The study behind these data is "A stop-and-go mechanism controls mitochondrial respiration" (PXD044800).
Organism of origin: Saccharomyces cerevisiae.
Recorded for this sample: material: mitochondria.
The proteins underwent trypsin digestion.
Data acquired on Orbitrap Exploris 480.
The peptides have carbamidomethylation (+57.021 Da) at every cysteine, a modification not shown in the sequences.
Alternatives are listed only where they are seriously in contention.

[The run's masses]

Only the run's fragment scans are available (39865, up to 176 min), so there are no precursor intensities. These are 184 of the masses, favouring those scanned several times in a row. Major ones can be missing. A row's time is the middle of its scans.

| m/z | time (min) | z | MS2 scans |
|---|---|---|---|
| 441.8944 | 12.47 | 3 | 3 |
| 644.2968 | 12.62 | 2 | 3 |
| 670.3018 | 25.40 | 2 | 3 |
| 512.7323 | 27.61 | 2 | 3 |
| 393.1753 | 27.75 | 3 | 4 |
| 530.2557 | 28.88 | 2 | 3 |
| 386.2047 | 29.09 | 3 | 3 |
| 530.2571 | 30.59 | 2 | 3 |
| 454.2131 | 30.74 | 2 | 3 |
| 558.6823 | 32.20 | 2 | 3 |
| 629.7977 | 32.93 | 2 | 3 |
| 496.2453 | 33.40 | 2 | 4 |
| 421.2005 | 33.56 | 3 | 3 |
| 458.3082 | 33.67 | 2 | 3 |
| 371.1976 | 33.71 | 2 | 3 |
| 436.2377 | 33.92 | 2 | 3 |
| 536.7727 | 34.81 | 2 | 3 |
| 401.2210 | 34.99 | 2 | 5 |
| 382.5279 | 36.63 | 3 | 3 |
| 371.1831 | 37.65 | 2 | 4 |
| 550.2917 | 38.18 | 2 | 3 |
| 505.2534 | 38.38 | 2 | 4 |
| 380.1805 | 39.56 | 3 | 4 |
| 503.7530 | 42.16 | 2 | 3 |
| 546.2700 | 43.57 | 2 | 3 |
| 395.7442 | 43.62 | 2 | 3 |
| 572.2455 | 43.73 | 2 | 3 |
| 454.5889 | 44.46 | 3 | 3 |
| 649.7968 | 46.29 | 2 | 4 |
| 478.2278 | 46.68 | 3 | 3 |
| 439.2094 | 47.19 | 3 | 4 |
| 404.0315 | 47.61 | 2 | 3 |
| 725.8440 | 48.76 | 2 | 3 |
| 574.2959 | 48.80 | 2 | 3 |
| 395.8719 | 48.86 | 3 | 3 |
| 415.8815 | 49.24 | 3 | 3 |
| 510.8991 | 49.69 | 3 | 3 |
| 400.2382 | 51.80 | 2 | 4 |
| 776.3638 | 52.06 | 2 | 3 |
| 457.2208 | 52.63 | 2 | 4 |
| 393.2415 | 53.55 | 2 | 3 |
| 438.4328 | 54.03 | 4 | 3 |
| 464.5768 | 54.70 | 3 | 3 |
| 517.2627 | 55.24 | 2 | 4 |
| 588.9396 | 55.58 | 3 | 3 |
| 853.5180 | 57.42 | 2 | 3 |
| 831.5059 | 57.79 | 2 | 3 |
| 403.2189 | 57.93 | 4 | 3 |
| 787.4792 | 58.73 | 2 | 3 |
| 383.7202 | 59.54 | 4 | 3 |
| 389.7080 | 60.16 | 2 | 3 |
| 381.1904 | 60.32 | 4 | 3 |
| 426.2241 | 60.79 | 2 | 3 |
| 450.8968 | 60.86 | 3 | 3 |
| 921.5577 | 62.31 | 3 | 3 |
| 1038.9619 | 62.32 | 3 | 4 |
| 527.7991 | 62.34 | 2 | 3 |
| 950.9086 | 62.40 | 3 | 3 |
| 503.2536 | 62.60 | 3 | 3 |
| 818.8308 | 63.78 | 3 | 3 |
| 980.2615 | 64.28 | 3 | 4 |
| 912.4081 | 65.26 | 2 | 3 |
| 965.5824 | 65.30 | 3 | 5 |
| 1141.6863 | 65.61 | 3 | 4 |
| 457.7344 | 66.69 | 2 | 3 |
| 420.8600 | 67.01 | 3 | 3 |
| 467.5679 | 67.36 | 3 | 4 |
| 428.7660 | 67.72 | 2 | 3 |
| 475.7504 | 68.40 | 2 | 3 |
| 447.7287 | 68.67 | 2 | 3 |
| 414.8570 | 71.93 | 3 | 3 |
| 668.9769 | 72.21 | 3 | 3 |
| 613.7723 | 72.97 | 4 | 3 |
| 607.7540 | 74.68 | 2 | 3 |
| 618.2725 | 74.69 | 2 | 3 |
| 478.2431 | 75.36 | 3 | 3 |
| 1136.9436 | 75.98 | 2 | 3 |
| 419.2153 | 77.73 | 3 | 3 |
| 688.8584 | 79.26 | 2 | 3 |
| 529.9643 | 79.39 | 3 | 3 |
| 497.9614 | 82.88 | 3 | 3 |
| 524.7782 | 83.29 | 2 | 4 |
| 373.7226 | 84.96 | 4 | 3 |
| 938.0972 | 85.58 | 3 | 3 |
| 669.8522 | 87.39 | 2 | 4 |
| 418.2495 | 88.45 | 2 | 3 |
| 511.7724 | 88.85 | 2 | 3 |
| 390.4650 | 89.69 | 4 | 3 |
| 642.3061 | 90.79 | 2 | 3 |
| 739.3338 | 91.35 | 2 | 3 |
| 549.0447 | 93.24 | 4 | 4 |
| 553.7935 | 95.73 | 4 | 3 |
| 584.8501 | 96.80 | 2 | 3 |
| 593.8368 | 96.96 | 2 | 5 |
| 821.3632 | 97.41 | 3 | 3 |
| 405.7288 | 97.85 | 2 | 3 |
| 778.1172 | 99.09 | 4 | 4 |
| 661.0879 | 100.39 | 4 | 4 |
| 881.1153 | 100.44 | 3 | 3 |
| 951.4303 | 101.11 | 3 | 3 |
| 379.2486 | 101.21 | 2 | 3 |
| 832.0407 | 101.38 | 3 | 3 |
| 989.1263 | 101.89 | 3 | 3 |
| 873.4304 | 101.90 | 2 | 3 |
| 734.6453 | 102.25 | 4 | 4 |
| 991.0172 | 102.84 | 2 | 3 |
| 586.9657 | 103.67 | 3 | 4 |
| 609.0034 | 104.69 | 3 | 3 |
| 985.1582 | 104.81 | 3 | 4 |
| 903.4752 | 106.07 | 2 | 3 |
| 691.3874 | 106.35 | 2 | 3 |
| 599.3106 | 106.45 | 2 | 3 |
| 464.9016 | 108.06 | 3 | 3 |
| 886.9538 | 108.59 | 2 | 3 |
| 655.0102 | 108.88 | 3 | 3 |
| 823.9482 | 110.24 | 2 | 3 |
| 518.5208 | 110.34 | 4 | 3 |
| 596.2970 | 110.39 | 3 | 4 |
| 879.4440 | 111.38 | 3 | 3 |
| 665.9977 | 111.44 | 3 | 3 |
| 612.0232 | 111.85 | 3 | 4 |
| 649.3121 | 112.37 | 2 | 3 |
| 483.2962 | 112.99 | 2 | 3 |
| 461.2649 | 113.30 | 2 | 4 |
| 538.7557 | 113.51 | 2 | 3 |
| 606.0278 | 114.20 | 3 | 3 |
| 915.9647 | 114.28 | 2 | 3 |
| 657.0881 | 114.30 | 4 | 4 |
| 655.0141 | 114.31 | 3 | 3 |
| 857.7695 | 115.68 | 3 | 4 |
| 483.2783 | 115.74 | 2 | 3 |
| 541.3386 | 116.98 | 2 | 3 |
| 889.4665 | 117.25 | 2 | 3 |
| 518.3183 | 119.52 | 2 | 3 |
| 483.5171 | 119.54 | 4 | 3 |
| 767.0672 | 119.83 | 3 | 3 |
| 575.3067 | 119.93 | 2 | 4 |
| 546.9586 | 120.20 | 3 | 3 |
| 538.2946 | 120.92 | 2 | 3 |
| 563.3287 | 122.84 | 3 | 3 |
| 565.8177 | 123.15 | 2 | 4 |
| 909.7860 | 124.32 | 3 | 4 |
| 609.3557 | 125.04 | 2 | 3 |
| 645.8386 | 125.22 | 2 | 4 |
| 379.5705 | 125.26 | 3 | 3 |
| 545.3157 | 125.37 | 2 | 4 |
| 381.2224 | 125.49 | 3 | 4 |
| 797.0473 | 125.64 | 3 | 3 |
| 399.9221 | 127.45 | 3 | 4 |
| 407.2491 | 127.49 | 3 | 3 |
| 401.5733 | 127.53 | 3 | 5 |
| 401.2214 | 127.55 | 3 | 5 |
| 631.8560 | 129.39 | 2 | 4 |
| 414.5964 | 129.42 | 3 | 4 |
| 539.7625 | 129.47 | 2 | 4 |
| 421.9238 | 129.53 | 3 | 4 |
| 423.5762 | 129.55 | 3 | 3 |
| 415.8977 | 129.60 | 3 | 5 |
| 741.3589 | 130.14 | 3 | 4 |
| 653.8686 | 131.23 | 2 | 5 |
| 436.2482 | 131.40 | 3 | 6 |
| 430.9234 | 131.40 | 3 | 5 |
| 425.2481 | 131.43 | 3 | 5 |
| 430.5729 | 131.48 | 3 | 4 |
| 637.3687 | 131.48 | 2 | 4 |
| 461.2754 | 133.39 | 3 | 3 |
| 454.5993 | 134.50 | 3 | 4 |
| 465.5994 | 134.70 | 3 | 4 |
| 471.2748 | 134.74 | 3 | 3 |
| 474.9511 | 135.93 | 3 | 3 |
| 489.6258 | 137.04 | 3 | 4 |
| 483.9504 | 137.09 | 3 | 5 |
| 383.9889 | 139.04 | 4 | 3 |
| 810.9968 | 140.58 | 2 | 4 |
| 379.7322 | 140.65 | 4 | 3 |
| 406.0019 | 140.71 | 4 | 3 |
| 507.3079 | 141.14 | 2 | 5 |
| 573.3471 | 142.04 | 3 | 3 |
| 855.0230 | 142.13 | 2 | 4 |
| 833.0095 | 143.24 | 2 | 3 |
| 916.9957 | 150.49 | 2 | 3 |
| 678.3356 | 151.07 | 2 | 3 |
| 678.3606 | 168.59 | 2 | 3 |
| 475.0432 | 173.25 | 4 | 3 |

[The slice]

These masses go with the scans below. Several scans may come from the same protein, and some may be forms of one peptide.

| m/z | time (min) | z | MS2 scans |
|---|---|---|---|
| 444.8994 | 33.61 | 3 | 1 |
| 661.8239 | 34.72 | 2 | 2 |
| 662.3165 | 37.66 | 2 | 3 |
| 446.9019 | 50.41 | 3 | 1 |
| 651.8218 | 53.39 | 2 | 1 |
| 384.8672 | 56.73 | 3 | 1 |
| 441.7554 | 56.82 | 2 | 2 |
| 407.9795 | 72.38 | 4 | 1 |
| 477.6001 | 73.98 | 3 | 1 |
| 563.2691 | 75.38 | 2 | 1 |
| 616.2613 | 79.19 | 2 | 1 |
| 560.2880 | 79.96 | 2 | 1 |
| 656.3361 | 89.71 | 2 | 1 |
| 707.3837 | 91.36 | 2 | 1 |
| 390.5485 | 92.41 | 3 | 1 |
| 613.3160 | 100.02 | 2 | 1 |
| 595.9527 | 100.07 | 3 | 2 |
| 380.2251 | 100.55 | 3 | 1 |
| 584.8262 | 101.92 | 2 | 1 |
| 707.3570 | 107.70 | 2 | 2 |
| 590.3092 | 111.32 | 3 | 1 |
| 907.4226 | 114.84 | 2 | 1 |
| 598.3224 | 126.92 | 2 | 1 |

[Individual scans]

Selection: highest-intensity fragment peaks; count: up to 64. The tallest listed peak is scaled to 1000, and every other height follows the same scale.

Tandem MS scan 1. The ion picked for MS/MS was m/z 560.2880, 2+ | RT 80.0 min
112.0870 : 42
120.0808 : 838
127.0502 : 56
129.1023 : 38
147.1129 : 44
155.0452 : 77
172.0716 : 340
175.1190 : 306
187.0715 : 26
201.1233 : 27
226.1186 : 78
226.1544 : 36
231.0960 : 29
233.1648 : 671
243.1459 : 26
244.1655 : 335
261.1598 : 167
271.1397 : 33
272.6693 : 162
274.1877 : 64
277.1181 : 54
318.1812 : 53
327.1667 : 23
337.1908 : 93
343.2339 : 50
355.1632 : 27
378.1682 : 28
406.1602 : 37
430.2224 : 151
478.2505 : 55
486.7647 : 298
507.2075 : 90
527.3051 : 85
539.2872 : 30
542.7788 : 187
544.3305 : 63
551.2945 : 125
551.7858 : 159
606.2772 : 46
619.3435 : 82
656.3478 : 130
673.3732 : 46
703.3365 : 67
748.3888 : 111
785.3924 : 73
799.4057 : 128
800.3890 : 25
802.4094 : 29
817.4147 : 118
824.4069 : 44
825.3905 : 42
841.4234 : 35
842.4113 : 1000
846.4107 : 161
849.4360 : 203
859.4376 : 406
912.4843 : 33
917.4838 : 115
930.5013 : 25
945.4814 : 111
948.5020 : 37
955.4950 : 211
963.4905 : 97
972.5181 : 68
Marked peaks: y1 +K at 147.1129 | y2 +P at 244.1655 | y3 +V at 343.2339 | y5 +FE at 619.3435 | y6 +E at 748.3888 | y7 +T at 849.4360 | y8 +V at 948.5020 | b2 +GN at 172.0716 | b3 +V at 271.1397 | y1-H2O at 129.1023 | y2-H2O at 226.1544 | y8-H2O at 930.5013 | b2-NH3 at 155.0452 | b4-NH3 at 355.1632 | a3 at 243.1459 | TEF internal at 378.1682 | EFE internal at 406.1602 | TEFE internal at 507.2075 | F immonium at 120.0808
Peptide call: GNVTEFEVPK
Posterior probability: 99%

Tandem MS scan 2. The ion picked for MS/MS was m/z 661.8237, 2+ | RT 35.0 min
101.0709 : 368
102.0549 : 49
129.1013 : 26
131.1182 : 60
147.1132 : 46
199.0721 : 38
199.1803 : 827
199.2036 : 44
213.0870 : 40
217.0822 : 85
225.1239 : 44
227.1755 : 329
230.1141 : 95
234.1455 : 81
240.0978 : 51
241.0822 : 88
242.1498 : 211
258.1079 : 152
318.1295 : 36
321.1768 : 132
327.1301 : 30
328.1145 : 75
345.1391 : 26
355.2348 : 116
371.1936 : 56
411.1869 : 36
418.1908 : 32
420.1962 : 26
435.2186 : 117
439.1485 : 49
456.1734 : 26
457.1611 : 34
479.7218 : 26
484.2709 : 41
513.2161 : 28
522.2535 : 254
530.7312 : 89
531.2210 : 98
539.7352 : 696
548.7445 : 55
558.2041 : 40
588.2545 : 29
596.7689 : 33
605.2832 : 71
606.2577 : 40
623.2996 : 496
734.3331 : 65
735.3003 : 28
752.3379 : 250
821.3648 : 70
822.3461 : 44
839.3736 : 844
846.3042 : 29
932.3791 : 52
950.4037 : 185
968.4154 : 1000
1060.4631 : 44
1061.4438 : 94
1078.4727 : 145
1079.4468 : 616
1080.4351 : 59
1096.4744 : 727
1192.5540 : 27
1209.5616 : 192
Marked peaks: y1 +K at 147.1132 | y2 +S at 234.1455 | y3 +S at 321.1768 | y4 +N at 435.2186 | y5 +S at 522.2535 | y6 +T at 623.2996 | y7 +E at 752.3379 | y8 +S at 839.3736 | y8 2+ at 420.1962 | y9 +E at 968.4154 | y10 +Q at 1096.4744 | y10 2+ at 548.7445 | y11 +L at 1209.5616 | y11 2+ at 605.2832 | b2 +IL at 227.1755 | b3 +Q at 355.2348 | b4 +E at 484.2709 | y1-H2O at 129.1013 | y4-NH3 at 418.1908 | y7-H2O at 734.3331 | y8-H2O at 821.3648 | y8-NH3 at 822.3461 | y8-H2O 2+ at 411.1869 | y9-H2O at 950.4037 | y10-H2O at 1078.4727 | y10-NH3 at 1079.4468 | y10-H2O 2+ at 539.7352 | y11-NH3 2+ at 596.7689 | a2 at 199.1803 | ES-H2O internal at 199.0721 | ES internal at 217.0822 | QE-CO internal at 230.1141 | QE-H2O internal at 240.0978 | LQ internal at 242.1498 | QE internal at 258.1079 | SET internal at 318.1295 | QES-H2O internal at 327.1301 | QES internal at 345.1391 | LQE internal at 371.1936 | Q immonium at 101.0709 | E immonium at 102.0549
Peptide call: ILQESETSNSSK
Posterior probability: 99%

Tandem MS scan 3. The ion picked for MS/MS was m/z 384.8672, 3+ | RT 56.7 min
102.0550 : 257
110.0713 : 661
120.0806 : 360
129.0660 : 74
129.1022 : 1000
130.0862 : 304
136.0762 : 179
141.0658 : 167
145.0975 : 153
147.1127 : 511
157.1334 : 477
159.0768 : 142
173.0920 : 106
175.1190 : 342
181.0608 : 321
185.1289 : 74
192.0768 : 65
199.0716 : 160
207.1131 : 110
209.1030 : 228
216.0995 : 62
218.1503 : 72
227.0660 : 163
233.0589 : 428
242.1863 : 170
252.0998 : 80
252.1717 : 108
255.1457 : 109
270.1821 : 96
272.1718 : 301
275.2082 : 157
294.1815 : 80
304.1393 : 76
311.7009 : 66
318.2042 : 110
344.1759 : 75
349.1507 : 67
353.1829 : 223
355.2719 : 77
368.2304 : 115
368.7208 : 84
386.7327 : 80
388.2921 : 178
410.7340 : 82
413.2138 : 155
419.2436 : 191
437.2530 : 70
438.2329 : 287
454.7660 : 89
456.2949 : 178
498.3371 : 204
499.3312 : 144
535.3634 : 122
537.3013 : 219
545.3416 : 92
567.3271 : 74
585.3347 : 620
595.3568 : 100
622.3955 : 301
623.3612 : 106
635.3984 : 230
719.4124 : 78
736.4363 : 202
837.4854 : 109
Marked peaks: y1 +K at 147.1127 | y2 +K at 275.2082 | y3 +L at 388.2921 | y4 +F at 535.3634 | y5 +S at 622.3955 | y5 2+ at 311.7009 | y6 +N at 736.4363 | y6 2+ at 368.7208 | y7 +T at 837.4854 | y7 2+ at 419.2436 | y8 2+ +A at 454.7660 | y1-H2O at 129.1022 | y1-NH3 at 130.0862 | y6-NH3 at 719.4124 | y7-NH3 2+ at 410.7340 | b2-H2O at 227.0660 | a1 at 102.0550 | NSF internal at 349.1507 | F immonium at 120.0806
Peptide call: EDATNSFLKK
Posterior probability: 99%

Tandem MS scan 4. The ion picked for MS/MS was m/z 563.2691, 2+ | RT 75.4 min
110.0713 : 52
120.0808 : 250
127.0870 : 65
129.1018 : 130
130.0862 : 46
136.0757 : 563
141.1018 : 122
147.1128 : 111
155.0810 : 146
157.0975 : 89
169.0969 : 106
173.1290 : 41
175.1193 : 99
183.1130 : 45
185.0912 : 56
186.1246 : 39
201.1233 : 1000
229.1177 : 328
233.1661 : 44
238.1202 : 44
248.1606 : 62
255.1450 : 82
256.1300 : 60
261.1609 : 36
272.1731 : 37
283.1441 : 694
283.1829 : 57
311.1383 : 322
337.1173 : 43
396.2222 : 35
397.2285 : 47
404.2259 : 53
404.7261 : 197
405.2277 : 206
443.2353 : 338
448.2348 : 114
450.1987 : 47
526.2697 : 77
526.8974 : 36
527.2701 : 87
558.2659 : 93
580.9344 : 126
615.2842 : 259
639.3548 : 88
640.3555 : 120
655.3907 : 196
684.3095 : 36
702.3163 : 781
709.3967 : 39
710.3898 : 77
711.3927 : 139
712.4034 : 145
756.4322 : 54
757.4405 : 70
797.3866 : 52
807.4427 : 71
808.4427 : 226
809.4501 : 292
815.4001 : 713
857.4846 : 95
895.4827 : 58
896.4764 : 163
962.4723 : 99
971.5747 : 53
Marked peaks: y1 +R at 175.1193 | y2 +P at 272.1731 | y4 +GN at 443.2353 | y5 +N[Deamidated] at 558.2659 | y6 +G at 615.2842 | y7 +S at 702.3163 | y8 +L at 815.4001 | y9 +F at 962.4723 | b2 +YF at 311.1383 | y2-NH3 at 255.1450 | y7-H2O at 684.3095 | y8-H2O at 797.3866 | a2 at 283.1441 | a3 at 396.2222 | LS-CO internal at 173.1290 | LS-H2O internal at 183.1130 | LS internal at 201.1233 | FL-CO internal at 233.1661 | FL internal at 261.1609 | F immonium at 120.0808 | Y immonium at 136.0757
Peptide call: YFLSGN[Deamidated]GNPR
Posterior probability: 99%

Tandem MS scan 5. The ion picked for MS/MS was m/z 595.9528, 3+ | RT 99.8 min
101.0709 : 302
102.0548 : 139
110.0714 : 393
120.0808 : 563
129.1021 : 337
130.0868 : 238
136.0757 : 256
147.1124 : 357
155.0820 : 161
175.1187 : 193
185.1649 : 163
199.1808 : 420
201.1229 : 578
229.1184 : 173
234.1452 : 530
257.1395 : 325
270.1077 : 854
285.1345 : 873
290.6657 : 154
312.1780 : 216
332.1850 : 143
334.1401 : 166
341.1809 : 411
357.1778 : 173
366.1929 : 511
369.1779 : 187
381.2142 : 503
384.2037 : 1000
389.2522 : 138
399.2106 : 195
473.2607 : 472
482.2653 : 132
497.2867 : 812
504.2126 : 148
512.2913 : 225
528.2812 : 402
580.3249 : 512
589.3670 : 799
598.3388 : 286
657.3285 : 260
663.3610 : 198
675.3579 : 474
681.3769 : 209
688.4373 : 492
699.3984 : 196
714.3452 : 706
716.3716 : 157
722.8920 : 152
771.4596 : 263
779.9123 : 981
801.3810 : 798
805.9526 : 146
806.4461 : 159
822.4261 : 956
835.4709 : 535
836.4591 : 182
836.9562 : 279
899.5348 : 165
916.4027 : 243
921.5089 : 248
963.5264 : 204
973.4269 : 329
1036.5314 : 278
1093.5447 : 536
Marked peaks: y1 +K at 147.1124 | y2 +S at 234.1452 | y3 +F at 381.2142 | y4 +F at 528.2812 | y5 +E at 657.3285 | y6 +G at 714.3452 | y7 +S at 801.3810 | y8 +D at 916.4027 | y9 +G at 973.4269 | b2 +HF at 285.1345 | b3 +V at 384.2037 | b4 +I at 497.2867 | b5 +T at 598.3388 | y1-H2O at 129.1021 | y1-NH3 at 130.0868 | b3-H2O at 366.1929 | b5-H2O at 580.3249 | b5-H2O 2+ at 290.6657 | b6-H2O at 681.3769 | a2 at 257.1395 | GEF internal at 334.1401 | E immonium at 102.0548 | H immonium at 110.0714 | F immonium at 120.0808
Peptide call: HFVITTNGDSGEFFSK
Posterior probability: 99%
Likely also present: DLQM[Oxidation]VSLTLR/2 at m/z 596.32, with y1 at 175.1187 | b2 at 229.1184 | b3 at 357.1778 | y3 at 389.2522 | b4 at 504.2126 | y5 at 589.3670 | y6 at 688.4373 | y7 at 835.4709 | y8 at 963.5264

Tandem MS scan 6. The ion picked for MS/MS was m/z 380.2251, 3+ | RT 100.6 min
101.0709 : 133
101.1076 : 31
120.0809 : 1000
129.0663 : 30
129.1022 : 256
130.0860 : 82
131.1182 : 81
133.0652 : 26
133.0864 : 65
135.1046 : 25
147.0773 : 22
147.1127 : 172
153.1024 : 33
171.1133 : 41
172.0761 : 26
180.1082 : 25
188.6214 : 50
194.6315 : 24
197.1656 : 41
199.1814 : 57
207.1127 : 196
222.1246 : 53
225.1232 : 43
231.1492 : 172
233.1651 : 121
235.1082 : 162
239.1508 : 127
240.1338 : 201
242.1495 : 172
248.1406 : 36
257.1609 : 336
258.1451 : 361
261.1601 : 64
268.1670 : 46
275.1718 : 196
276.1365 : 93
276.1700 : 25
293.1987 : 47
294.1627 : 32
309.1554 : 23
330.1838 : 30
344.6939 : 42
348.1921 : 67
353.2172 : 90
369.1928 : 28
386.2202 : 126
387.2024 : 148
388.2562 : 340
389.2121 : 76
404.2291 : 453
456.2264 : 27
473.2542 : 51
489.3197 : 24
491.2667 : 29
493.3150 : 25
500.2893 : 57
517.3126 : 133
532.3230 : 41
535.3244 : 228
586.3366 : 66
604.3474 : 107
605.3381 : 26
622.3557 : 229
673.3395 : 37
Marked peaks: y1 +K at 147.1127 | y2 +Q at 275.1718 | y3 +L at 388.2562 | y3 2+ at 194.6315 | y4 +F at 535.3244 | y4 2+ at 268.1670 | y5 +S at 622.3557 | b2 +KQ at 257.1609 | b3 +F at 404.2291 | b4 +L at 517.3126 | b5 +S at 604.3474 | y1-H2O at 129.1022 | y1-NH3 at 130.0860 | y2-NH3 at 258.1451 | b2-H2O at 239.1508 | b2-NH3 at 240.1338 | b2-H2O 2+ at 120.0809 | b3-H2O at 386.2202 | b3-NH3 at 387.2024 | b4-NH3 at 500.2893 | b5-H2O at 586.3366 | b5-NH3 2+ at 294.1627 | a1 at 101.1076 | a4 at 489.3197 | SF-CO internal at 207.1127 | FL-CO internal at 233.1651 | SF internal at 235.1082 | LQ internal at 242.1495 | QF-CO internal at 248.1406 | FL internal at 261.1601 | QF internal at 276.1365 | FLS-H2O internal at 330.1838 | FLS internal at 348.1921 | Q immonium at 101.0709
Peptide call: KQFLSFLQK
Posterior probability: 99%

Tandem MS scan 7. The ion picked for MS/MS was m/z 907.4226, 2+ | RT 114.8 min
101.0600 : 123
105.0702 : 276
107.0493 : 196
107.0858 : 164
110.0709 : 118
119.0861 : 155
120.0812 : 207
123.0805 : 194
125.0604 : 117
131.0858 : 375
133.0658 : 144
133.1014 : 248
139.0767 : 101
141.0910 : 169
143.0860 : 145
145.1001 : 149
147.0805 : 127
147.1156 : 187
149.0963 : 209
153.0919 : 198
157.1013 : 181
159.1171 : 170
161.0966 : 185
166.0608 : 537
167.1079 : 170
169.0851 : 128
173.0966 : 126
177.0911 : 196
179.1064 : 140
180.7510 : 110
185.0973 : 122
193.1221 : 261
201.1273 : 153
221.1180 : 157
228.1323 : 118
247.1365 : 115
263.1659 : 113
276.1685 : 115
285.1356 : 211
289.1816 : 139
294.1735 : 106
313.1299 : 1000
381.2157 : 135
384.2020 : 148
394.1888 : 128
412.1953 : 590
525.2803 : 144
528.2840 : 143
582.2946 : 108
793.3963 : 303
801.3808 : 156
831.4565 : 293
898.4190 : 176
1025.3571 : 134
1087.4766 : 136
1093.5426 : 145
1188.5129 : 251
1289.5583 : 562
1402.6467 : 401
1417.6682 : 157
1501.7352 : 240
Compared with scan 5, this peptide measures about 27.99 Da heavier. Shared peaks include that scan's y1, y3, y4 and y7. Shifted by that mass: scan 5's b2 to 313.1299, b3 to 412.1953, b4 to 525.2803.
Marked peaks: y1 +K at 147.1156 | y3 +FS at 381.2157 | y4 +F at 528.2840 | y7 +SGE at 801.3808 | y10 +NGD at 1087.4766 | y11 +T at 1188.5129 | y12 +T at 1289.5583 | y13 +I at 1402.6467 | y14 +V at 1501.7352 | b1 +[Formyl]-H at 166.0608 | b2 +F at 313.1299 | b3 +V at 412.1953 | b4 +I at 525.2803 | b3-H2O at 394.1888 | a2 at 285.1356 | a3 at 384.2020 | precursor-H2O 2+ at 898.4190 | H immonium at 110.0709 | F immonium at 120.0812
Peptide call: [Formyl]-HFVITTNGDSGEFFSK
Posterior probability: 90%

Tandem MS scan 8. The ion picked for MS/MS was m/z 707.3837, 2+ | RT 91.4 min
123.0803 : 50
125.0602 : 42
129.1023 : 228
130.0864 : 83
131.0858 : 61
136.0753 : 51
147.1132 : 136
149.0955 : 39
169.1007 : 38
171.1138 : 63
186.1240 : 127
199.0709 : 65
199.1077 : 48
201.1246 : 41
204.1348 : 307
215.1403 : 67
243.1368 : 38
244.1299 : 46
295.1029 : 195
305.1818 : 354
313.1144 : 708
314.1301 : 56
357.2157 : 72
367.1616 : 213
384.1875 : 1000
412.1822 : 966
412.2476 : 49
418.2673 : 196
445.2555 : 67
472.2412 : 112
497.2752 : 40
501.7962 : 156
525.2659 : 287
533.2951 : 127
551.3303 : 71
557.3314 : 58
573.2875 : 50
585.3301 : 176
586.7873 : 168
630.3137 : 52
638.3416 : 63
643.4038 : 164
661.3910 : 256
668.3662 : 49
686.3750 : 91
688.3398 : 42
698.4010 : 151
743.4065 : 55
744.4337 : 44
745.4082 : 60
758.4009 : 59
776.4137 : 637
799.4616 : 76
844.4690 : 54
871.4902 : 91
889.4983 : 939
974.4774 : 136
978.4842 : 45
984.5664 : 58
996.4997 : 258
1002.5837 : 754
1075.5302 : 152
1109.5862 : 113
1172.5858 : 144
Marked peaks: y1 +K at 147.1132 | y2 +G at 204.1348 | y3 +T at 305.1818 | y4 +I at 418.2673 | y5 +D at 533.2951 | y6 +K at 661.3910 | y7 +D at 776.4137 | y8 +L at 889.4983 | y8 2+ at 445.2555 | y9 +L at 1002.5837 | y9 2+ at 501.7962 | y10 2+ +V at 551.3303 | b2 +[Gln->pyro-Glu]-QS at 199.0709 | b3 +N at 313.1144 | b4 +V at 412.1822 | b5 +L at 525.2659 | b9 at 996.4997 | b10 +I at 1109.5862 | y1-H2O at 129.1023 | y1-NH3 at 130.0864 | y2-H2O at 186.1240 | y7-H2O at 758.4009 | y8-H2O at 871.4902 | y9-H2O at 984.5664 | b3-H2O at 295.1029 | b9-H2O at 978.4842 | a4 at 384.1875 | a5 at 497.2752 | IT internal at 215.1403 | DK internal at 244.1299 | LDK internal at 357.2157 | LDKD internal at 472.2412
Peptide call: [Gln->pyro-Glu]-QSNVLLDKDITGK
Posterior probability: 99%

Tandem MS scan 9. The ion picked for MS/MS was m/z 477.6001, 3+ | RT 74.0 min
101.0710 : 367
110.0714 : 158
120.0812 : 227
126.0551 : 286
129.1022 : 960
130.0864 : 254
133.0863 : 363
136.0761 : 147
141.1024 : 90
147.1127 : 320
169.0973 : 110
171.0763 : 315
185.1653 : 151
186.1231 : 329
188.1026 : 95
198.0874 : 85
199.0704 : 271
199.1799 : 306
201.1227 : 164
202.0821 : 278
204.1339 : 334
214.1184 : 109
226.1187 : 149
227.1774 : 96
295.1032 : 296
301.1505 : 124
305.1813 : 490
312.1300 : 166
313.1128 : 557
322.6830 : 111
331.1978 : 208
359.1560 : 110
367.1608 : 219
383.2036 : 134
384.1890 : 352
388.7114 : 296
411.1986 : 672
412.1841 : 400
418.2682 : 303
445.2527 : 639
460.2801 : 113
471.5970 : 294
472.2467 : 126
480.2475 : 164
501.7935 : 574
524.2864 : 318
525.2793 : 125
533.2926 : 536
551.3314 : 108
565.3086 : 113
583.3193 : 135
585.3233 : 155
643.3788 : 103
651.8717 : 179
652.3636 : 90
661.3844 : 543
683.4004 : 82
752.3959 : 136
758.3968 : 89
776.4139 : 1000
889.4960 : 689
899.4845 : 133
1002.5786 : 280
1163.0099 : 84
Against scan 8, this peptide measures about 17.03 Da heavier. The peaks in common include scan 8's y5, y6, y7, y8, y8 2+, y9, y9 2+ and y10 2+.
Marked peaks: y1 +K at 147.1127 | y2 +G at 204.1339 | y3 +T at 305.1813 | y4 +I at 418.2682 | y5 +D at 533.2926 | y6 +K at 661.3844 | y6 2+ at 331.1978 | y7 +D at 776.4139 | y7 2+ at 388.7114 | y8 +L at 889.4960 | y8 2+ at 445.2527 | y9 +L at 1002.5786 | y9 2+ at 501.7935 | y10 2+ +V at 551.3314 | y12 2+ +SN at 651.8717 | y1-H2O at 129.1022 | y1-NH3 at 130.0864 | y2-H2O at 186.1231 | y4-NH3 2+ at 201.1227 | y6-H2O at 643.3788 | y6-NH3 2+ at 322.6830 | y7-H2O at 758.3968 | b2-H2O at 198.0874 | b2-NH3 at 199.0704 | b3-H2O at 312.1300 | b3-NH3 at 313.1128 | b4-H2O at 411.1986 | b4-NH3 at 412.1841 | b5-H2O at 524.2864 | b7-H2O at 752.3959 | a1 at 101.0710 | a2 at 188.1026 | precursor-H2O 3+ at 471.5970 | LL-CO internal at 199.1799 | SN internal at 202.0821 | NV internal at 214.1184 | LL internal at 227.1774 | SNV internal at 301.1505 | DKD internal at 359.1560
Peptide call: QSNVLLDKDITGK
Posterior probability: 99%

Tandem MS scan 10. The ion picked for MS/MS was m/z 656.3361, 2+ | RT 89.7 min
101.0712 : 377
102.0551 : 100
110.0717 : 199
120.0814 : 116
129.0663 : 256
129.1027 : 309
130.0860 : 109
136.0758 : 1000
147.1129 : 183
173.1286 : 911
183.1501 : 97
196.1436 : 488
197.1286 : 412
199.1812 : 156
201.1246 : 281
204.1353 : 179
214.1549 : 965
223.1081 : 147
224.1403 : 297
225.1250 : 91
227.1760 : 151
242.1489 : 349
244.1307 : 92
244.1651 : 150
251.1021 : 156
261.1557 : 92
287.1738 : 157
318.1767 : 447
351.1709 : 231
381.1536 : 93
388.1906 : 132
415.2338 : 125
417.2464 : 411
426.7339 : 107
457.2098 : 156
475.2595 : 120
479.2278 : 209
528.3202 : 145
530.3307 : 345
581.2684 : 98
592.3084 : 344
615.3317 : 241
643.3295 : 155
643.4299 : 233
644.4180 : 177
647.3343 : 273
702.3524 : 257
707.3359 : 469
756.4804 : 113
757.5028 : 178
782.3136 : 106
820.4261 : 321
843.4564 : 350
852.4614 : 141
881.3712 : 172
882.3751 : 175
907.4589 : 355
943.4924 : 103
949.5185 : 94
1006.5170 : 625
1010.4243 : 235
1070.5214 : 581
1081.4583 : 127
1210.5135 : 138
Marked peaks: y1 +K at 147.1129 | y2 +G at 204.1353 | y3 +M[Oxidation] at 351.1709 | y4 +Q at 479.2278 | y5 +L at 592.3084 | y6 +D at 707.3359 | y7 +L at 820.4261 | y8 +S at 907.4589 | y9 +Y at 1070.5214 | b2 +QI at 242.1489 | y1-H2O at 129.1027 | y1-NH3 at 130.0860 | y3-CH4SO at 287.1738 | y4-CH4SO at 415.2338 | y8-CH4SO at 843.4564 | y9-CH4SO at 1006.5170 | b2-H2O at 224.1403 | b2-NH3 at 225.1250 | b3-NH3 at 388.1906 | b6-H2O at 702.3524 | b8-H2O at 943.4924 | a1 at 101.0712 | a2 at 214.1549 | precursor-H2O 2+ at 647.3343 | SL-CO internal at 173.1286 | SL internal at 201.1246 | YS-CO internal at 223.1081 | YS internal at 251.1021 | Y immonium at 136.0758
Peptide call: QIYSLDLQM[Oxidation]GK
Posterior probability: 99%

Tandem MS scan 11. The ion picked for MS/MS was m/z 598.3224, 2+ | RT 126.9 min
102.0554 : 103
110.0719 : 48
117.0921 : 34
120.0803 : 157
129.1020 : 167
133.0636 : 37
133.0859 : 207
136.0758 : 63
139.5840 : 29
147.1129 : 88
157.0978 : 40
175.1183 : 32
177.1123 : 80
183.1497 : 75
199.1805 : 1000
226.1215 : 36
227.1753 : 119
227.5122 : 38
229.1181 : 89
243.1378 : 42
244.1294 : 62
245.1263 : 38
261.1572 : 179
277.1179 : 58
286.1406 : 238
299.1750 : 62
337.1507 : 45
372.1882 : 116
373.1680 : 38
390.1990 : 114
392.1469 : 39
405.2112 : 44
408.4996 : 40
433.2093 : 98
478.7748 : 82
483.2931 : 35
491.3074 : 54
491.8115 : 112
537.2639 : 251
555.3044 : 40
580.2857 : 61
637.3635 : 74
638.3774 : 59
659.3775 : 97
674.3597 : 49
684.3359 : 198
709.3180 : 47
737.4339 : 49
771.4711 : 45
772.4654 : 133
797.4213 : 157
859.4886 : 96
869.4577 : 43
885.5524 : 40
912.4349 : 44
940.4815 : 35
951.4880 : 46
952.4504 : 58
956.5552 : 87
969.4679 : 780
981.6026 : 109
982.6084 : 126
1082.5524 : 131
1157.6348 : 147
Marked peaks: y1 +K at 147.1129 | y2 +N at 261.1572 | y3 +E at 390.1990 | y4 +F at 537.2639 | y5 +F at 684.3359 | y6 +L at 797.4213 | y8 +GD at 969.4679 | y9 +I at 1082.5524 | b2 +LI at 227.1753 | b6 at 659.3775 | y1-H2O at 129.1020 | y2-NH3 at 244.1294 | y3-H2O at 372.1882 | y3-NH3 at 373.1680 | y8-NH3 at 952.4504 | a2 at 199.1805 | DL internal at 229.1181 | FE internal at 277.1179 | IGD internal at 286.1406 | GDLF internal at 433.2093 | E immonium at 102.0554 | F immonium at 120.0803
Peptide call: LIGDLFFENK
Posterior probability: 99%

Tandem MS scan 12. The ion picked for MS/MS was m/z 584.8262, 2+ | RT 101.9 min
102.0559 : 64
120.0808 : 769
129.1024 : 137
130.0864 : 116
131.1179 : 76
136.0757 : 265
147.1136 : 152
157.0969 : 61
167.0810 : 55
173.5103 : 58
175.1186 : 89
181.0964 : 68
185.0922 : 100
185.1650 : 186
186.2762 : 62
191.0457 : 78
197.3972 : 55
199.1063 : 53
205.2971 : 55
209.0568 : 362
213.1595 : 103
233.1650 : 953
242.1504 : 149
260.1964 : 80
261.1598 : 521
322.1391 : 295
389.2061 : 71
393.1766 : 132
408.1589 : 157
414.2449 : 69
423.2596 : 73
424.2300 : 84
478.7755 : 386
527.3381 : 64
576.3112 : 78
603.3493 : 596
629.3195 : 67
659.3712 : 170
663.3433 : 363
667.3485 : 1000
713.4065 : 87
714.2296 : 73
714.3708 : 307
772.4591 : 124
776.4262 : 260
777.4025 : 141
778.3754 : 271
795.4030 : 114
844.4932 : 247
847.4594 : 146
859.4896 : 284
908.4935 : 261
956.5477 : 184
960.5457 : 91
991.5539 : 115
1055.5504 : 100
Marked peaks: y1 +K at 147.1136 | y2 +L at 260.1964 | y3 +Y at 423.2596 | y5 +PM[Oxidation] at 667.3485 | y6 +Q at 795.4030 | y7 +I at 908.4935 | y8 +F at 1055.5504 | b2 +LF at 261.1598 | y1-H2O at 129.1024 | y1-NH3 at 130.0864 | y5-CH4SO at 603.3493 | y6-NH3 at 778.3754 | y7-CH4SO at 844.4932 | y8-CH4SO at 991.5539 | a2 at 233.1650 | precursor-NH3 2+ at 576.3112 | IQ internal at 242.1504 | PM[Oxidation]Y internal at 408.1589 | F immonium at 120.0808 | Y immonium at 136.0757
Peptide call: LFIQPM[Oxidation]YLK
Posterior probability: 99%

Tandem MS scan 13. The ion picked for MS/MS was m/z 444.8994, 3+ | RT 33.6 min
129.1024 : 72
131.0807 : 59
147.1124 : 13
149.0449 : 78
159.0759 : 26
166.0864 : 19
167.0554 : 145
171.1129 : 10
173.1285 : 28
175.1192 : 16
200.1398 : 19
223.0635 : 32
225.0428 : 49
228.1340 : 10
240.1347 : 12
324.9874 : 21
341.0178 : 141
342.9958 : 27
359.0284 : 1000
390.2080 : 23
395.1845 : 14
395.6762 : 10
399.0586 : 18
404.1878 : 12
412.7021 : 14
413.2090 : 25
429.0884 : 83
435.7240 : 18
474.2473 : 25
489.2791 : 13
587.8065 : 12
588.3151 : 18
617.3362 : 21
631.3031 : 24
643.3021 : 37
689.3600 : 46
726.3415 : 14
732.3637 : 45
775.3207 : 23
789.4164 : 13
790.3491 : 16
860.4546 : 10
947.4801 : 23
Marked peaks: y1 +R at 175.1192 | y3 +SQ at 390.2080 | y4 +V at 489.2791 | y5 +Q at 617.3362 | y6 +D at 732.3637 | y7 +K at 860.4546 | y8 +S at 947.4801 | y8 2+ at 474.2473 | y10 2+ +NL at 587.8065 | b2 +SA at 159.0759 | a2 at 131.0807
Peptide call: SANLSKDQVSQR
Posterior probability: 90%

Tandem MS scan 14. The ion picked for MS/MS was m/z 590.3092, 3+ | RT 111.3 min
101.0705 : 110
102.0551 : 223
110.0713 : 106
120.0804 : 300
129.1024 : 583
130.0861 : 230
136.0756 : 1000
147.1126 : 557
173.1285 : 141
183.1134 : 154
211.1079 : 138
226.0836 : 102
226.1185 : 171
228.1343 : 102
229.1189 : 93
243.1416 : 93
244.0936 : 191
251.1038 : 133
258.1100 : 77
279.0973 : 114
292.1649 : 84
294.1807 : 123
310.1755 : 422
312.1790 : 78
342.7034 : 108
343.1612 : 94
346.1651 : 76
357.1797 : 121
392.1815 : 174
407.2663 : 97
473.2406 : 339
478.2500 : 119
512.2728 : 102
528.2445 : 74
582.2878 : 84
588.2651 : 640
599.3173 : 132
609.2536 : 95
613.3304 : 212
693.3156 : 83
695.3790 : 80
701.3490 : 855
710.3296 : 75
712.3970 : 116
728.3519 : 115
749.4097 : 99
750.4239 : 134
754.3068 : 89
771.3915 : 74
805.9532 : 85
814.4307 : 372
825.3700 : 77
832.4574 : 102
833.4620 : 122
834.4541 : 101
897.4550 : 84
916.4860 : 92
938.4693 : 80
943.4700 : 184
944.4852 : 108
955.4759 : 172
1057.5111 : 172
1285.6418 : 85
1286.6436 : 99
Marked peaks: y1 +K at 147.1126 | y2 +Y at 310.1755 | y3 +Y at 473.2406 | y4 +D at 588.2651 | y5 +I at 701.3490 | y6 +L at 814.4307 | y7 +E at 943.4700 | y8 +N at 1057.5111 | y10 +EV at 1285.6418 | y12 2+ +KQ at 771.3915 | b2 +LN at 228.1343 | b5 +KQE at 613.3304 | b6 +V at 712.3970 | b8 +NE at 955.4759 | b8 2+ at 478.2500 | y1-H2O at 129.1024 | y1-NH3 at 130.0861 | y2-H2O at 292.1649 | b2-NH3 at 211.1079 | b6-NH3 at 695.3790 | b8-NH3 at 938.4693 | NE-H2O internal at 226.0836 | EV internal at 229.1189 | NE internal at 244.0936 | DY-CO internal at 251.1038 | QE internal at 258.1100 | DY internal at 279.0973 | EVN internal at 343.1612 | IDY internal at 392.1815 | Q immonium at 101.0705 | E immonium at 102.0551 | Y immonium at 136.0756 | y10 iso1 at 1286.6436
Peptide call: LNKQEVNELIDYYK
Posterior probability: 99%

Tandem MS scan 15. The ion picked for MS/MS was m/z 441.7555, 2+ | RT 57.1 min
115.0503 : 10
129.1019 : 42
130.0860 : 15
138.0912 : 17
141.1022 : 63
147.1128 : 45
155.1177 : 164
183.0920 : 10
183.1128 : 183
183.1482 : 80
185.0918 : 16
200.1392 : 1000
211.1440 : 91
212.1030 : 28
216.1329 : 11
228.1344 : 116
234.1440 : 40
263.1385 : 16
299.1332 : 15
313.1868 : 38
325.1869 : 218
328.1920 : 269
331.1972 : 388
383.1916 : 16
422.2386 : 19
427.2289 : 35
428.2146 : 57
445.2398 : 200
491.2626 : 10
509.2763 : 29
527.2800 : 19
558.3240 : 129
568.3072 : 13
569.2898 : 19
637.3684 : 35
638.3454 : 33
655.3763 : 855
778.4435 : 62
Marked peaks: y1 +K at 147.1128 | y2 +S at 234.1440 | y3 +P at 331.1972 | y4 +N at 445.2398 | y5 +L at 558.3240 | y6 +P at 655.3763 | y6 2+ at 328.1920 | b2 +NL at 228.1344 | b3 +P at 325.1869 | y1-H2O at 129.1019 | y1-NH3 at 130.0860 | y2-H2O at 216.1329 | y3-H2O at 313.1868 | y4-H2O at 427.2289 | y4-NH3 at 428.2146 | y6-H2O at 637.3684 | y6-NH3 at 638.3454 | a2 at 200.1392 | LP-CO internal at 183.1482 | PS internal at 185.0918 | LP internal at 211.1440 | NP internal at 212.1030 | NPS internal at 299.1332 | PLNP internal at 422.2386
Peptide call: NLPLNPSK
Posterior probability: 99%

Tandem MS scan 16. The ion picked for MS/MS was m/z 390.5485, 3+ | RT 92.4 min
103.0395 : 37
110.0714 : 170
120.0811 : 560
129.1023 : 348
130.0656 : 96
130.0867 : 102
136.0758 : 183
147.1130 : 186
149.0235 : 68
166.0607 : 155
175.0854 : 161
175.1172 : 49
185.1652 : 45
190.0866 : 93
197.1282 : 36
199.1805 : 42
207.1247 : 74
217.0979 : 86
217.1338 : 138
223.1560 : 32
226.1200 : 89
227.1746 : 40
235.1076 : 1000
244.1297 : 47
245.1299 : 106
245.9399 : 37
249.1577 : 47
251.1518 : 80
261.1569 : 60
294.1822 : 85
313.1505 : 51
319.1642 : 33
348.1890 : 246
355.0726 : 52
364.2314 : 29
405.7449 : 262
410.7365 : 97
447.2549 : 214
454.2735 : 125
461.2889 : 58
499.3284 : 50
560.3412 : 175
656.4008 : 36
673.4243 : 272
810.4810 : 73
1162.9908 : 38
Marked peaks: y1 +K at 147.1130 | y2 +N at 261.1569 | y3 +S at 348.1890 | y4 +V at 447.2549 | y5 +I at 560.3412 | y6 +L at 673.4243 | y7 +H at 810.4810 | y7 2+ at 405.7449 | y8 2+ +P at 454.2735 | y1-H2O at 129.1023 | y1-NH3 at 130.0867 | y2-NH3 at 244.1297 | y6-NH3 at 656.4008 | a2 at 235.1076 | LI-CO internal at 199.1805 | FP-CO internal at 217.1338 | HL-CO internal at 223.1560 | LI internal at 227.1746 | FP internal at 245.1299 | HL internal at 251.1518 | PHLI internal at 461.2889 | H immonium at 110.0714 | F immonium at 120.0811
Peptide call: DFPHLIVSNK
Posterior probability: 99%

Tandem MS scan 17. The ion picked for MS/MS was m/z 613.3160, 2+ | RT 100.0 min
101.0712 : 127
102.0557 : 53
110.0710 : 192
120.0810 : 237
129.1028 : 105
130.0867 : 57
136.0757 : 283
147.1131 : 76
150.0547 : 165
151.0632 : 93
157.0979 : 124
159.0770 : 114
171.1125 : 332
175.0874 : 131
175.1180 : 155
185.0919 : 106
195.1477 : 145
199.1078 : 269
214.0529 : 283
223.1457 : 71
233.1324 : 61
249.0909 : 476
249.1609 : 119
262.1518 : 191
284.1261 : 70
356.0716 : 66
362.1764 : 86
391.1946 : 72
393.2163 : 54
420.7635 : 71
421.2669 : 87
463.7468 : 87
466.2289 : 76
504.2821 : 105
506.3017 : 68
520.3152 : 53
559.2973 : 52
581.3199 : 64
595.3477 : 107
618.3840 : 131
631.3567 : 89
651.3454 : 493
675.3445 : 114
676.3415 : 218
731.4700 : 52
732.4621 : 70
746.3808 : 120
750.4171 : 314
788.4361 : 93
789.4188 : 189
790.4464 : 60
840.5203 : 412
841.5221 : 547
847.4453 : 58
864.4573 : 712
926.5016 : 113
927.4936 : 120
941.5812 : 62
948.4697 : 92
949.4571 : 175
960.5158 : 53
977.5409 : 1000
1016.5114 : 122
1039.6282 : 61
Marked peaks: y1 +R at 175.1180 | y2 +S at 262.1518 | y3 +E at 391.1946 | y4 +L at 504.2821 | y5 +F at 651.3454 | y6 +V at 750.4171 | y7 +N at 864.4573 | y8 +I at 977.5409 | b2 +TM[Oxidation] at 249.0909 | b3 +I at 362.1764 | y7-NH3 at 847.4453 | y8-NH3 at 960.5158 | b2-CH4SO at 185.0919 | precursor-CH4SO 2+ at 581.3199 | E immonium at 102.0557 | F immonium at 120.0810
Peptide call: TM[Oxidation]INVFLESR
Posterior probability: 99%

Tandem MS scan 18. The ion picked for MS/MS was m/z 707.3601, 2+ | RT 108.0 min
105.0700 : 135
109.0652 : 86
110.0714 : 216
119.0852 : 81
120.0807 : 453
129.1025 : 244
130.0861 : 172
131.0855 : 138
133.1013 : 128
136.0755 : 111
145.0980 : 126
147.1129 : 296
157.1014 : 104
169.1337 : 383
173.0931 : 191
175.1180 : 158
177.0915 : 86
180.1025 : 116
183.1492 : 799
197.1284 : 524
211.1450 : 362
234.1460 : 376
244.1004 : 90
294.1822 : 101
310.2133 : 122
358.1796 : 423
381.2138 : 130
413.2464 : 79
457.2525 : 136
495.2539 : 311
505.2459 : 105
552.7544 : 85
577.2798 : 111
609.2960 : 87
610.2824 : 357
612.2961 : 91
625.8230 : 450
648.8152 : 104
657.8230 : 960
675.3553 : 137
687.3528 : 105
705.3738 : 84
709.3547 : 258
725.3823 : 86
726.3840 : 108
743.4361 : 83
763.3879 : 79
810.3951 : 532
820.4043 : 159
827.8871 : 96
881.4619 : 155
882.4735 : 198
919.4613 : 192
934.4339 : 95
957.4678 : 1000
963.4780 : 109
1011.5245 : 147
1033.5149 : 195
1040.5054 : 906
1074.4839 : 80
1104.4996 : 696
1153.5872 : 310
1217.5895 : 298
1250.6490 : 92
Marked peaks: y1 +K at 147.1129 | y2 +S at 234.1460 | y3 +F at 381.2138 | y4 +N at 495.2539 | y5 +D at 610.2824 | y6 +V at 709.3547 | y7 +T at 810.3951 | y8 +F at 957.4678 | y9 +M[Oxidation] at 1104.4996 | y9 2+ at 552.7544 | y10 +I at 1217.5895 | y10 2+ at 609.2960 | y11 2+ +P at 657.8230 | b2 +VP at 197.1284 | b3 +I at 310.2133 | b4 +M[Oxidation] at 457.2525 | b6 +FT at 705.3738 | b8 +VD at 919.4613 | b9 +N at 1033.5149 | y1-H2O at 129.1025 | y1-NH3 at 130.0861 | y9-CH4SO at 1040.5054 | y10-CH4SO at 1153.5872 | y11-CH4SO at 1250.6490 | y11-CH4SO 2+ at 625.8230 | y11-H2O 2+ at 648.8152 | b6-H2O at 687.3528 | a2 at 169.1337 | precursor-CH4SO 2+ at 675.3553 | PI-CO internal at 183.1492 | PI internal at 211.1450 | PIM[Oxidation] internal at 358.1796 | PIM[Oxidation]F internal at 505.2459 | F immonium at 120.0807
Peptide call: VPIM[Oxidation]FTVDNFSK
Posterior probability: 99%

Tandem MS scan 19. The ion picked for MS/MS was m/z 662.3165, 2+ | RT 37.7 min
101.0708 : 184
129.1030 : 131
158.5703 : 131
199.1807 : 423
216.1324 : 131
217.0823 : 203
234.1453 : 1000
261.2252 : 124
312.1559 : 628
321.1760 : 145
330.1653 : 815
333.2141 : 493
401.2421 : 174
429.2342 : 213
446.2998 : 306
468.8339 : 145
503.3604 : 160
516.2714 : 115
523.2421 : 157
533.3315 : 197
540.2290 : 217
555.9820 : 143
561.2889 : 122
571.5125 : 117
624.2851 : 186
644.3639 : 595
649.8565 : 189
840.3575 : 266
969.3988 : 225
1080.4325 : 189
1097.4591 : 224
Compared with scan 2, this peptide measures about 0.99 Da heavier. The peaks in common include that scan's y2 and y3. Moved by the same mass: that scan's y5 to 523.2421, y6 to 624.2851, y8 to 840.3575, y9 to 969.3988, y10 to 1097.4591.
Marked peaks: y2 +SK at 234.1453 | y3 +S at 321.1760 | y5 +SN[Deamidated] at 523.2421 | y6 +T at 624.2851 | y8 +SE at 840.3575 | y9 +E at 969.3988 | y10 +Q at 1097.4591 | y1-H2O at 129.1030 | y2-H2O at 216.1324 | y10-NH3 at 1080.4325 | y10-H2O 2+ at 540.2290 | a2 at 199.1807 | Q immonium at 101.0708
Peptide call: ILQESETSN[Deamidated]SSK
Posterior probability: 95%

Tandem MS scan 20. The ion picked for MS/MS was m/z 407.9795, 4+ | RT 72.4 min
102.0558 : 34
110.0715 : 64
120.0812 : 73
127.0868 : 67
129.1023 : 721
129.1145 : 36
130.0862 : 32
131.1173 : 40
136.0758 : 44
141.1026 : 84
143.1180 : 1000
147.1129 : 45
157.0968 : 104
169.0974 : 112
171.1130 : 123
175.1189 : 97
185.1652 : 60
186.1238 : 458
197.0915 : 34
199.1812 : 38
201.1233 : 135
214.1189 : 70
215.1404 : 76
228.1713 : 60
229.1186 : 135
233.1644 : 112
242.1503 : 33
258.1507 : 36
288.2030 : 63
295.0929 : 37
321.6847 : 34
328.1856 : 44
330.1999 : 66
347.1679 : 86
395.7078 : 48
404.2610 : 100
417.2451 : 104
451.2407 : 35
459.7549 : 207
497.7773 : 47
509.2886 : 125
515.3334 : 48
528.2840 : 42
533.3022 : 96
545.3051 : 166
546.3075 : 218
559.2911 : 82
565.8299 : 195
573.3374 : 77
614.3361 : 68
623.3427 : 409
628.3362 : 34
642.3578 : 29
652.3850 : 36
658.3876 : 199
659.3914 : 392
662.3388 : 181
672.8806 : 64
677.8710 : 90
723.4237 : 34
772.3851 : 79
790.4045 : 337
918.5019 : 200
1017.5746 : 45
Marked peaks: y1 +K at 147.1129 | y3 +TR at 404.2610 | y4 +E at 533.3022 | y5 +E at 662.3388 | y6 +Q at 790.4045 | y6 2+ at 395.7078 | y7 +K at 918.5019 | y7 2+ at 459.7549 | y8 +V at 1017.5746 | y8 2+ at 509.2886 | y9 2+ +L at 565.8299 | y10 2+ +D at 623.3427 | y11 2+ +V at 672.8806 | b2 +GL at 171.1130 | y1-H2O at 129.1023 | y1-NH3 at 130.0862 | y4-H2O 2+ at 258.1507 | y6-H2O at 772.3851 | y7-NH3 2+ at 451.2407 | y10-H2O 2+ at 614.3361 | a2 at 143.1180 | NV-CO internal at 186.1238 | DL-CO internal at 201.1233 | NV internal at 214.1189 | VK internal at 228.1713 | DL internal at 229.1186 | VDL internal at 328.1856 | E immonium at 102.0558 | R immonium at 129.1145
Peptide call: GLNVDLVKQEETRK
Posterior probability: 99%

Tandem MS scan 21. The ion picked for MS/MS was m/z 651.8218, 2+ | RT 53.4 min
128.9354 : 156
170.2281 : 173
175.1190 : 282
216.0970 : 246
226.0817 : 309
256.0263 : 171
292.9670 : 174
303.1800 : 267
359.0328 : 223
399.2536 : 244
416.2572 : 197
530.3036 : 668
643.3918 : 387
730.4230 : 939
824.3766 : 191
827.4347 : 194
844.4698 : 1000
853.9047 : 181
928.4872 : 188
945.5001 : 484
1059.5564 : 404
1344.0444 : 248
Marked peaks: y1 +R at 175.1190 | y2 +Q at 303.1800 | y3 +L at 416.2572 | y4 +N at 530.3036 | y5 +I at 643.3918 | y6 +S at 730.4230 | y7 +N at 844.4698 | y8 +T at 945.5001 | y9 +N at 1059.5564 | y7-NH3 at 827.4347 | y8-NH3 at 928.4872 | b2-H2O at 226.0817 | a2 at 216.0970
Peptide call: ENNTNSINLQR
Posterior probability: 99%

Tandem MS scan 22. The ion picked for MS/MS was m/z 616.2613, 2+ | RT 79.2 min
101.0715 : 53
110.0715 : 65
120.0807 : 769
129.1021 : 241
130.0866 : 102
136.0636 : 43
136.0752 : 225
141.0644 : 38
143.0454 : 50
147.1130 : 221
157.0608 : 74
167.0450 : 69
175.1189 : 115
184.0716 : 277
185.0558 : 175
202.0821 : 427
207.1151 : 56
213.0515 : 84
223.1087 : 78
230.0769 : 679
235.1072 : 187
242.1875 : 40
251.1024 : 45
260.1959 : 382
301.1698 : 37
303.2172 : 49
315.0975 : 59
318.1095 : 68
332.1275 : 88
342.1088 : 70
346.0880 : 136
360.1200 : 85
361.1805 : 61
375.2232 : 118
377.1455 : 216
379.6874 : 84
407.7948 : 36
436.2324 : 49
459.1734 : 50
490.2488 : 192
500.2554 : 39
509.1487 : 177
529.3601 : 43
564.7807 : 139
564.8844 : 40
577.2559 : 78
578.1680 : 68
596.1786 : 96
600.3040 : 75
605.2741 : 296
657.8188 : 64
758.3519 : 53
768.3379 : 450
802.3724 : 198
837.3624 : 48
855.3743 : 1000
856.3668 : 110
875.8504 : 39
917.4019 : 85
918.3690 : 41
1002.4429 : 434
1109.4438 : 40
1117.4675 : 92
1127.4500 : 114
Marked peaks: y1 +K at 147.1130 | y2 +L at 260.1959 | y3 +D at 375.2232 | y4 +D at 490.2488 | y5 +D at 605.2741 | y6 +Y at 768.3379 | y7 +S at 855.3743 | y8 +F at 1002.4429 | y9 +D at 1117.4675 | b2 +ND at 230.0769 | b3 +F at 377.1455 | y1-H2O at 129.1021 | y1-NH3 at 130.0866 | y2-H2O at 242.1875 | y7-H2O at 837.3624 | b2-NH3 at 213.0515 | b3-NH3 at 360.1200 | a2 at 202.0821 | SY-CO internal at 223.1087 | FS internal at 235.1072 | SY internal at 251.1024 | DDD internal at 346.0880 | DDDL internal at 459.1734 | YDDD internal at 509.1487 | F immonium at 120.0807 | Y immonium at 136.0752
Peptide call: NDFSYDDDLK
Posterior probability: 99%

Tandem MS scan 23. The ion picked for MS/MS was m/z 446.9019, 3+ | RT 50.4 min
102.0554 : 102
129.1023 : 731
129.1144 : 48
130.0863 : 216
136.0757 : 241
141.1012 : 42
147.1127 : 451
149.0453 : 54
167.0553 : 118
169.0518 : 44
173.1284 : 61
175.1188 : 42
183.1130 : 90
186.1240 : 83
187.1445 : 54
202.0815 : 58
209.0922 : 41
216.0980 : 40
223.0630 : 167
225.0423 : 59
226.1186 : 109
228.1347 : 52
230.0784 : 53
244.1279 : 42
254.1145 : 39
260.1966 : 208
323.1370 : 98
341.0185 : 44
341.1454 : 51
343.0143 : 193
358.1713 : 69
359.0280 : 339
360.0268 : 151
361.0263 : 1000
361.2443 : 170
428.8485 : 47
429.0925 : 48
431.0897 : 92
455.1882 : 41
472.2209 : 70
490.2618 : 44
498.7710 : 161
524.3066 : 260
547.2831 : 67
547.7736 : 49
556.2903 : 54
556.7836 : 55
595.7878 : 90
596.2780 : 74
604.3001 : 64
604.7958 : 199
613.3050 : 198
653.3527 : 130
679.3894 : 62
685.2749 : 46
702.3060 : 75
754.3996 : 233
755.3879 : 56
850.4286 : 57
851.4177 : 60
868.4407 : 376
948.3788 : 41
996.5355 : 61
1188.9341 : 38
Marked peaks: y1 +K at 147.1127 | y2 +L at 260.1966 | y3 +T at 361.2443 | y4 +Y at 524.3066 | y5 +E at 653.3527 | y6 +T at 754.3996 | y7 +N at 868.4407 | y8 +K at 996.5355 | y8 2+ at 498.7710 | y9 2+ +D at 556.2903 | y10 2+ +N at 613.3050 | b2 +IN at 228.1347 | y1-H2O at 129.1023 | y1-NH3 at 130.0863 | y7-H2O at 850.4286 | y7-NH3 at 851.4177 | y8-NH3 2+ at 490.2618 | y9-H2O 2+ at 547.2831 | y9-NH3 2+ at 547.7736 | y10-H2O 2+ at 604.3001 | y10-NH3 2+ at 604.7958 | ND-CO internal at 202.0815 | NT internal at 216.0980 | ND internal at 230.0784 | DK internal at 244.1279 | NDK internal at 358.1713 | E immonium at 102.0554 | Y immonium at 136.0757
Peptide call: INDKNTEYTLK
Posterior probability: 99%

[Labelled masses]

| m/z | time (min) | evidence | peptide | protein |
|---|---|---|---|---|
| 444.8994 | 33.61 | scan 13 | SANLSKDQVSQR | ACP1 |
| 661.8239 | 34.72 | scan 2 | ILQESETSNSSK | MRX9 |
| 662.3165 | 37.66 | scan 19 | ILQESETSN[Deamidated]SSK | MRX9 |
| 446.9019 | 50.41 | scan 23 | INDKNTEYTLK | MRX9 |
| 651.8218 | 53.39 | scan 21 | ENNTNSINLQR | YIA6 |
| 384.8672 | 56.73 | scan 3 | EDATNSFLKK | RSM23 |
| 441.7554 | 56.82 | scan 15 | NLPLNPSK | MRX9 |
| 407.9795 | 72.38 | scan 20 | GLNVDLVKQEETRK | MRX9 |
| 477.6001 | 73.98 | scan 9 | QSNVLLDKDITGK | RSM23 |
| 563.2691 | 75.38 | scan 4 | YFLSGN[Deamidated]GNPR | RSM23 |
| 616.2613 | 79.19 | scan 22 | NDFSYDDDLK | RSM23 |
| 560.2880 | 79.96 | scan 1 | GNVTEFEVPK | RSM23 |
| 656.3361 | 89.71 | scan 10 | QIYSLDLQM[Oxidation]GK | RSM23 |
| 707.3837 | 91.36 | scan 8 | [Gln->pyro-Glu]-QSNVLLDKDITGK | RSM23 |
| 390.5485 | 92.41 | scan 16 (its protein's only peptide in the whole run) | DFPHLIVSNK | SEC62 (rests on one peptide) |
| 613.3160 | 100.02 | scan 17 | TM[Oxidation]INVFLESR | MSS2 |
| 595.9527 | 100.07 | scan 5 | HFVITTNGDSGEFFSK | MRX9 |
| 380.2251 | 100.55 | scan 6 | KQFLSFLQK | MRX9 |
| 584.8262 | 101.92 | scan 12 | LFIQPM[Oxidation]YLK | RSM23 |
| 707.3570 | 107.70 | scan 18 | VPIM[Oxidation]FTVDNFSK | RSM23 |
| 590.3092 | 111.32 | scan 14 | LNKQEVNELIDYYK | RSM23 |
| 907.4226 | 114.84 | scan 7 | [Formyl]-HFVITTNGDSGEFFSK | MRX9 |
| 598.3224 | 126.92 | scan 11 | LIGDLFFENK | MSS2 |

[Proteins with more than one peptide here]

- Scans 1, 3, 4, 8, 9, 10, 12, 14, 18 and 22: 9 peptides of Small ribosomal subunit protein mS29 (RSM23, Q01163). These scans cover residues 128-137, 188-206, 285-296, 312-322, 384-420 and 430-439 of its 450 residues.
- Scans 2, 5, 6, 7, 15, 19, 20 and 23: 6 peptides of MIOREX complex component 9 (MRX9, Q07349). These scans cover residues 228-249, 314-321, 359-370, 388-403 and 409-419 of its 420 residues.
- Scans 11 and 17: 2 peptides of Protein MSS2, mitochondrial (MSS2, P40990). These scans cover residues 160-169 and 330-339 of its 351 residues.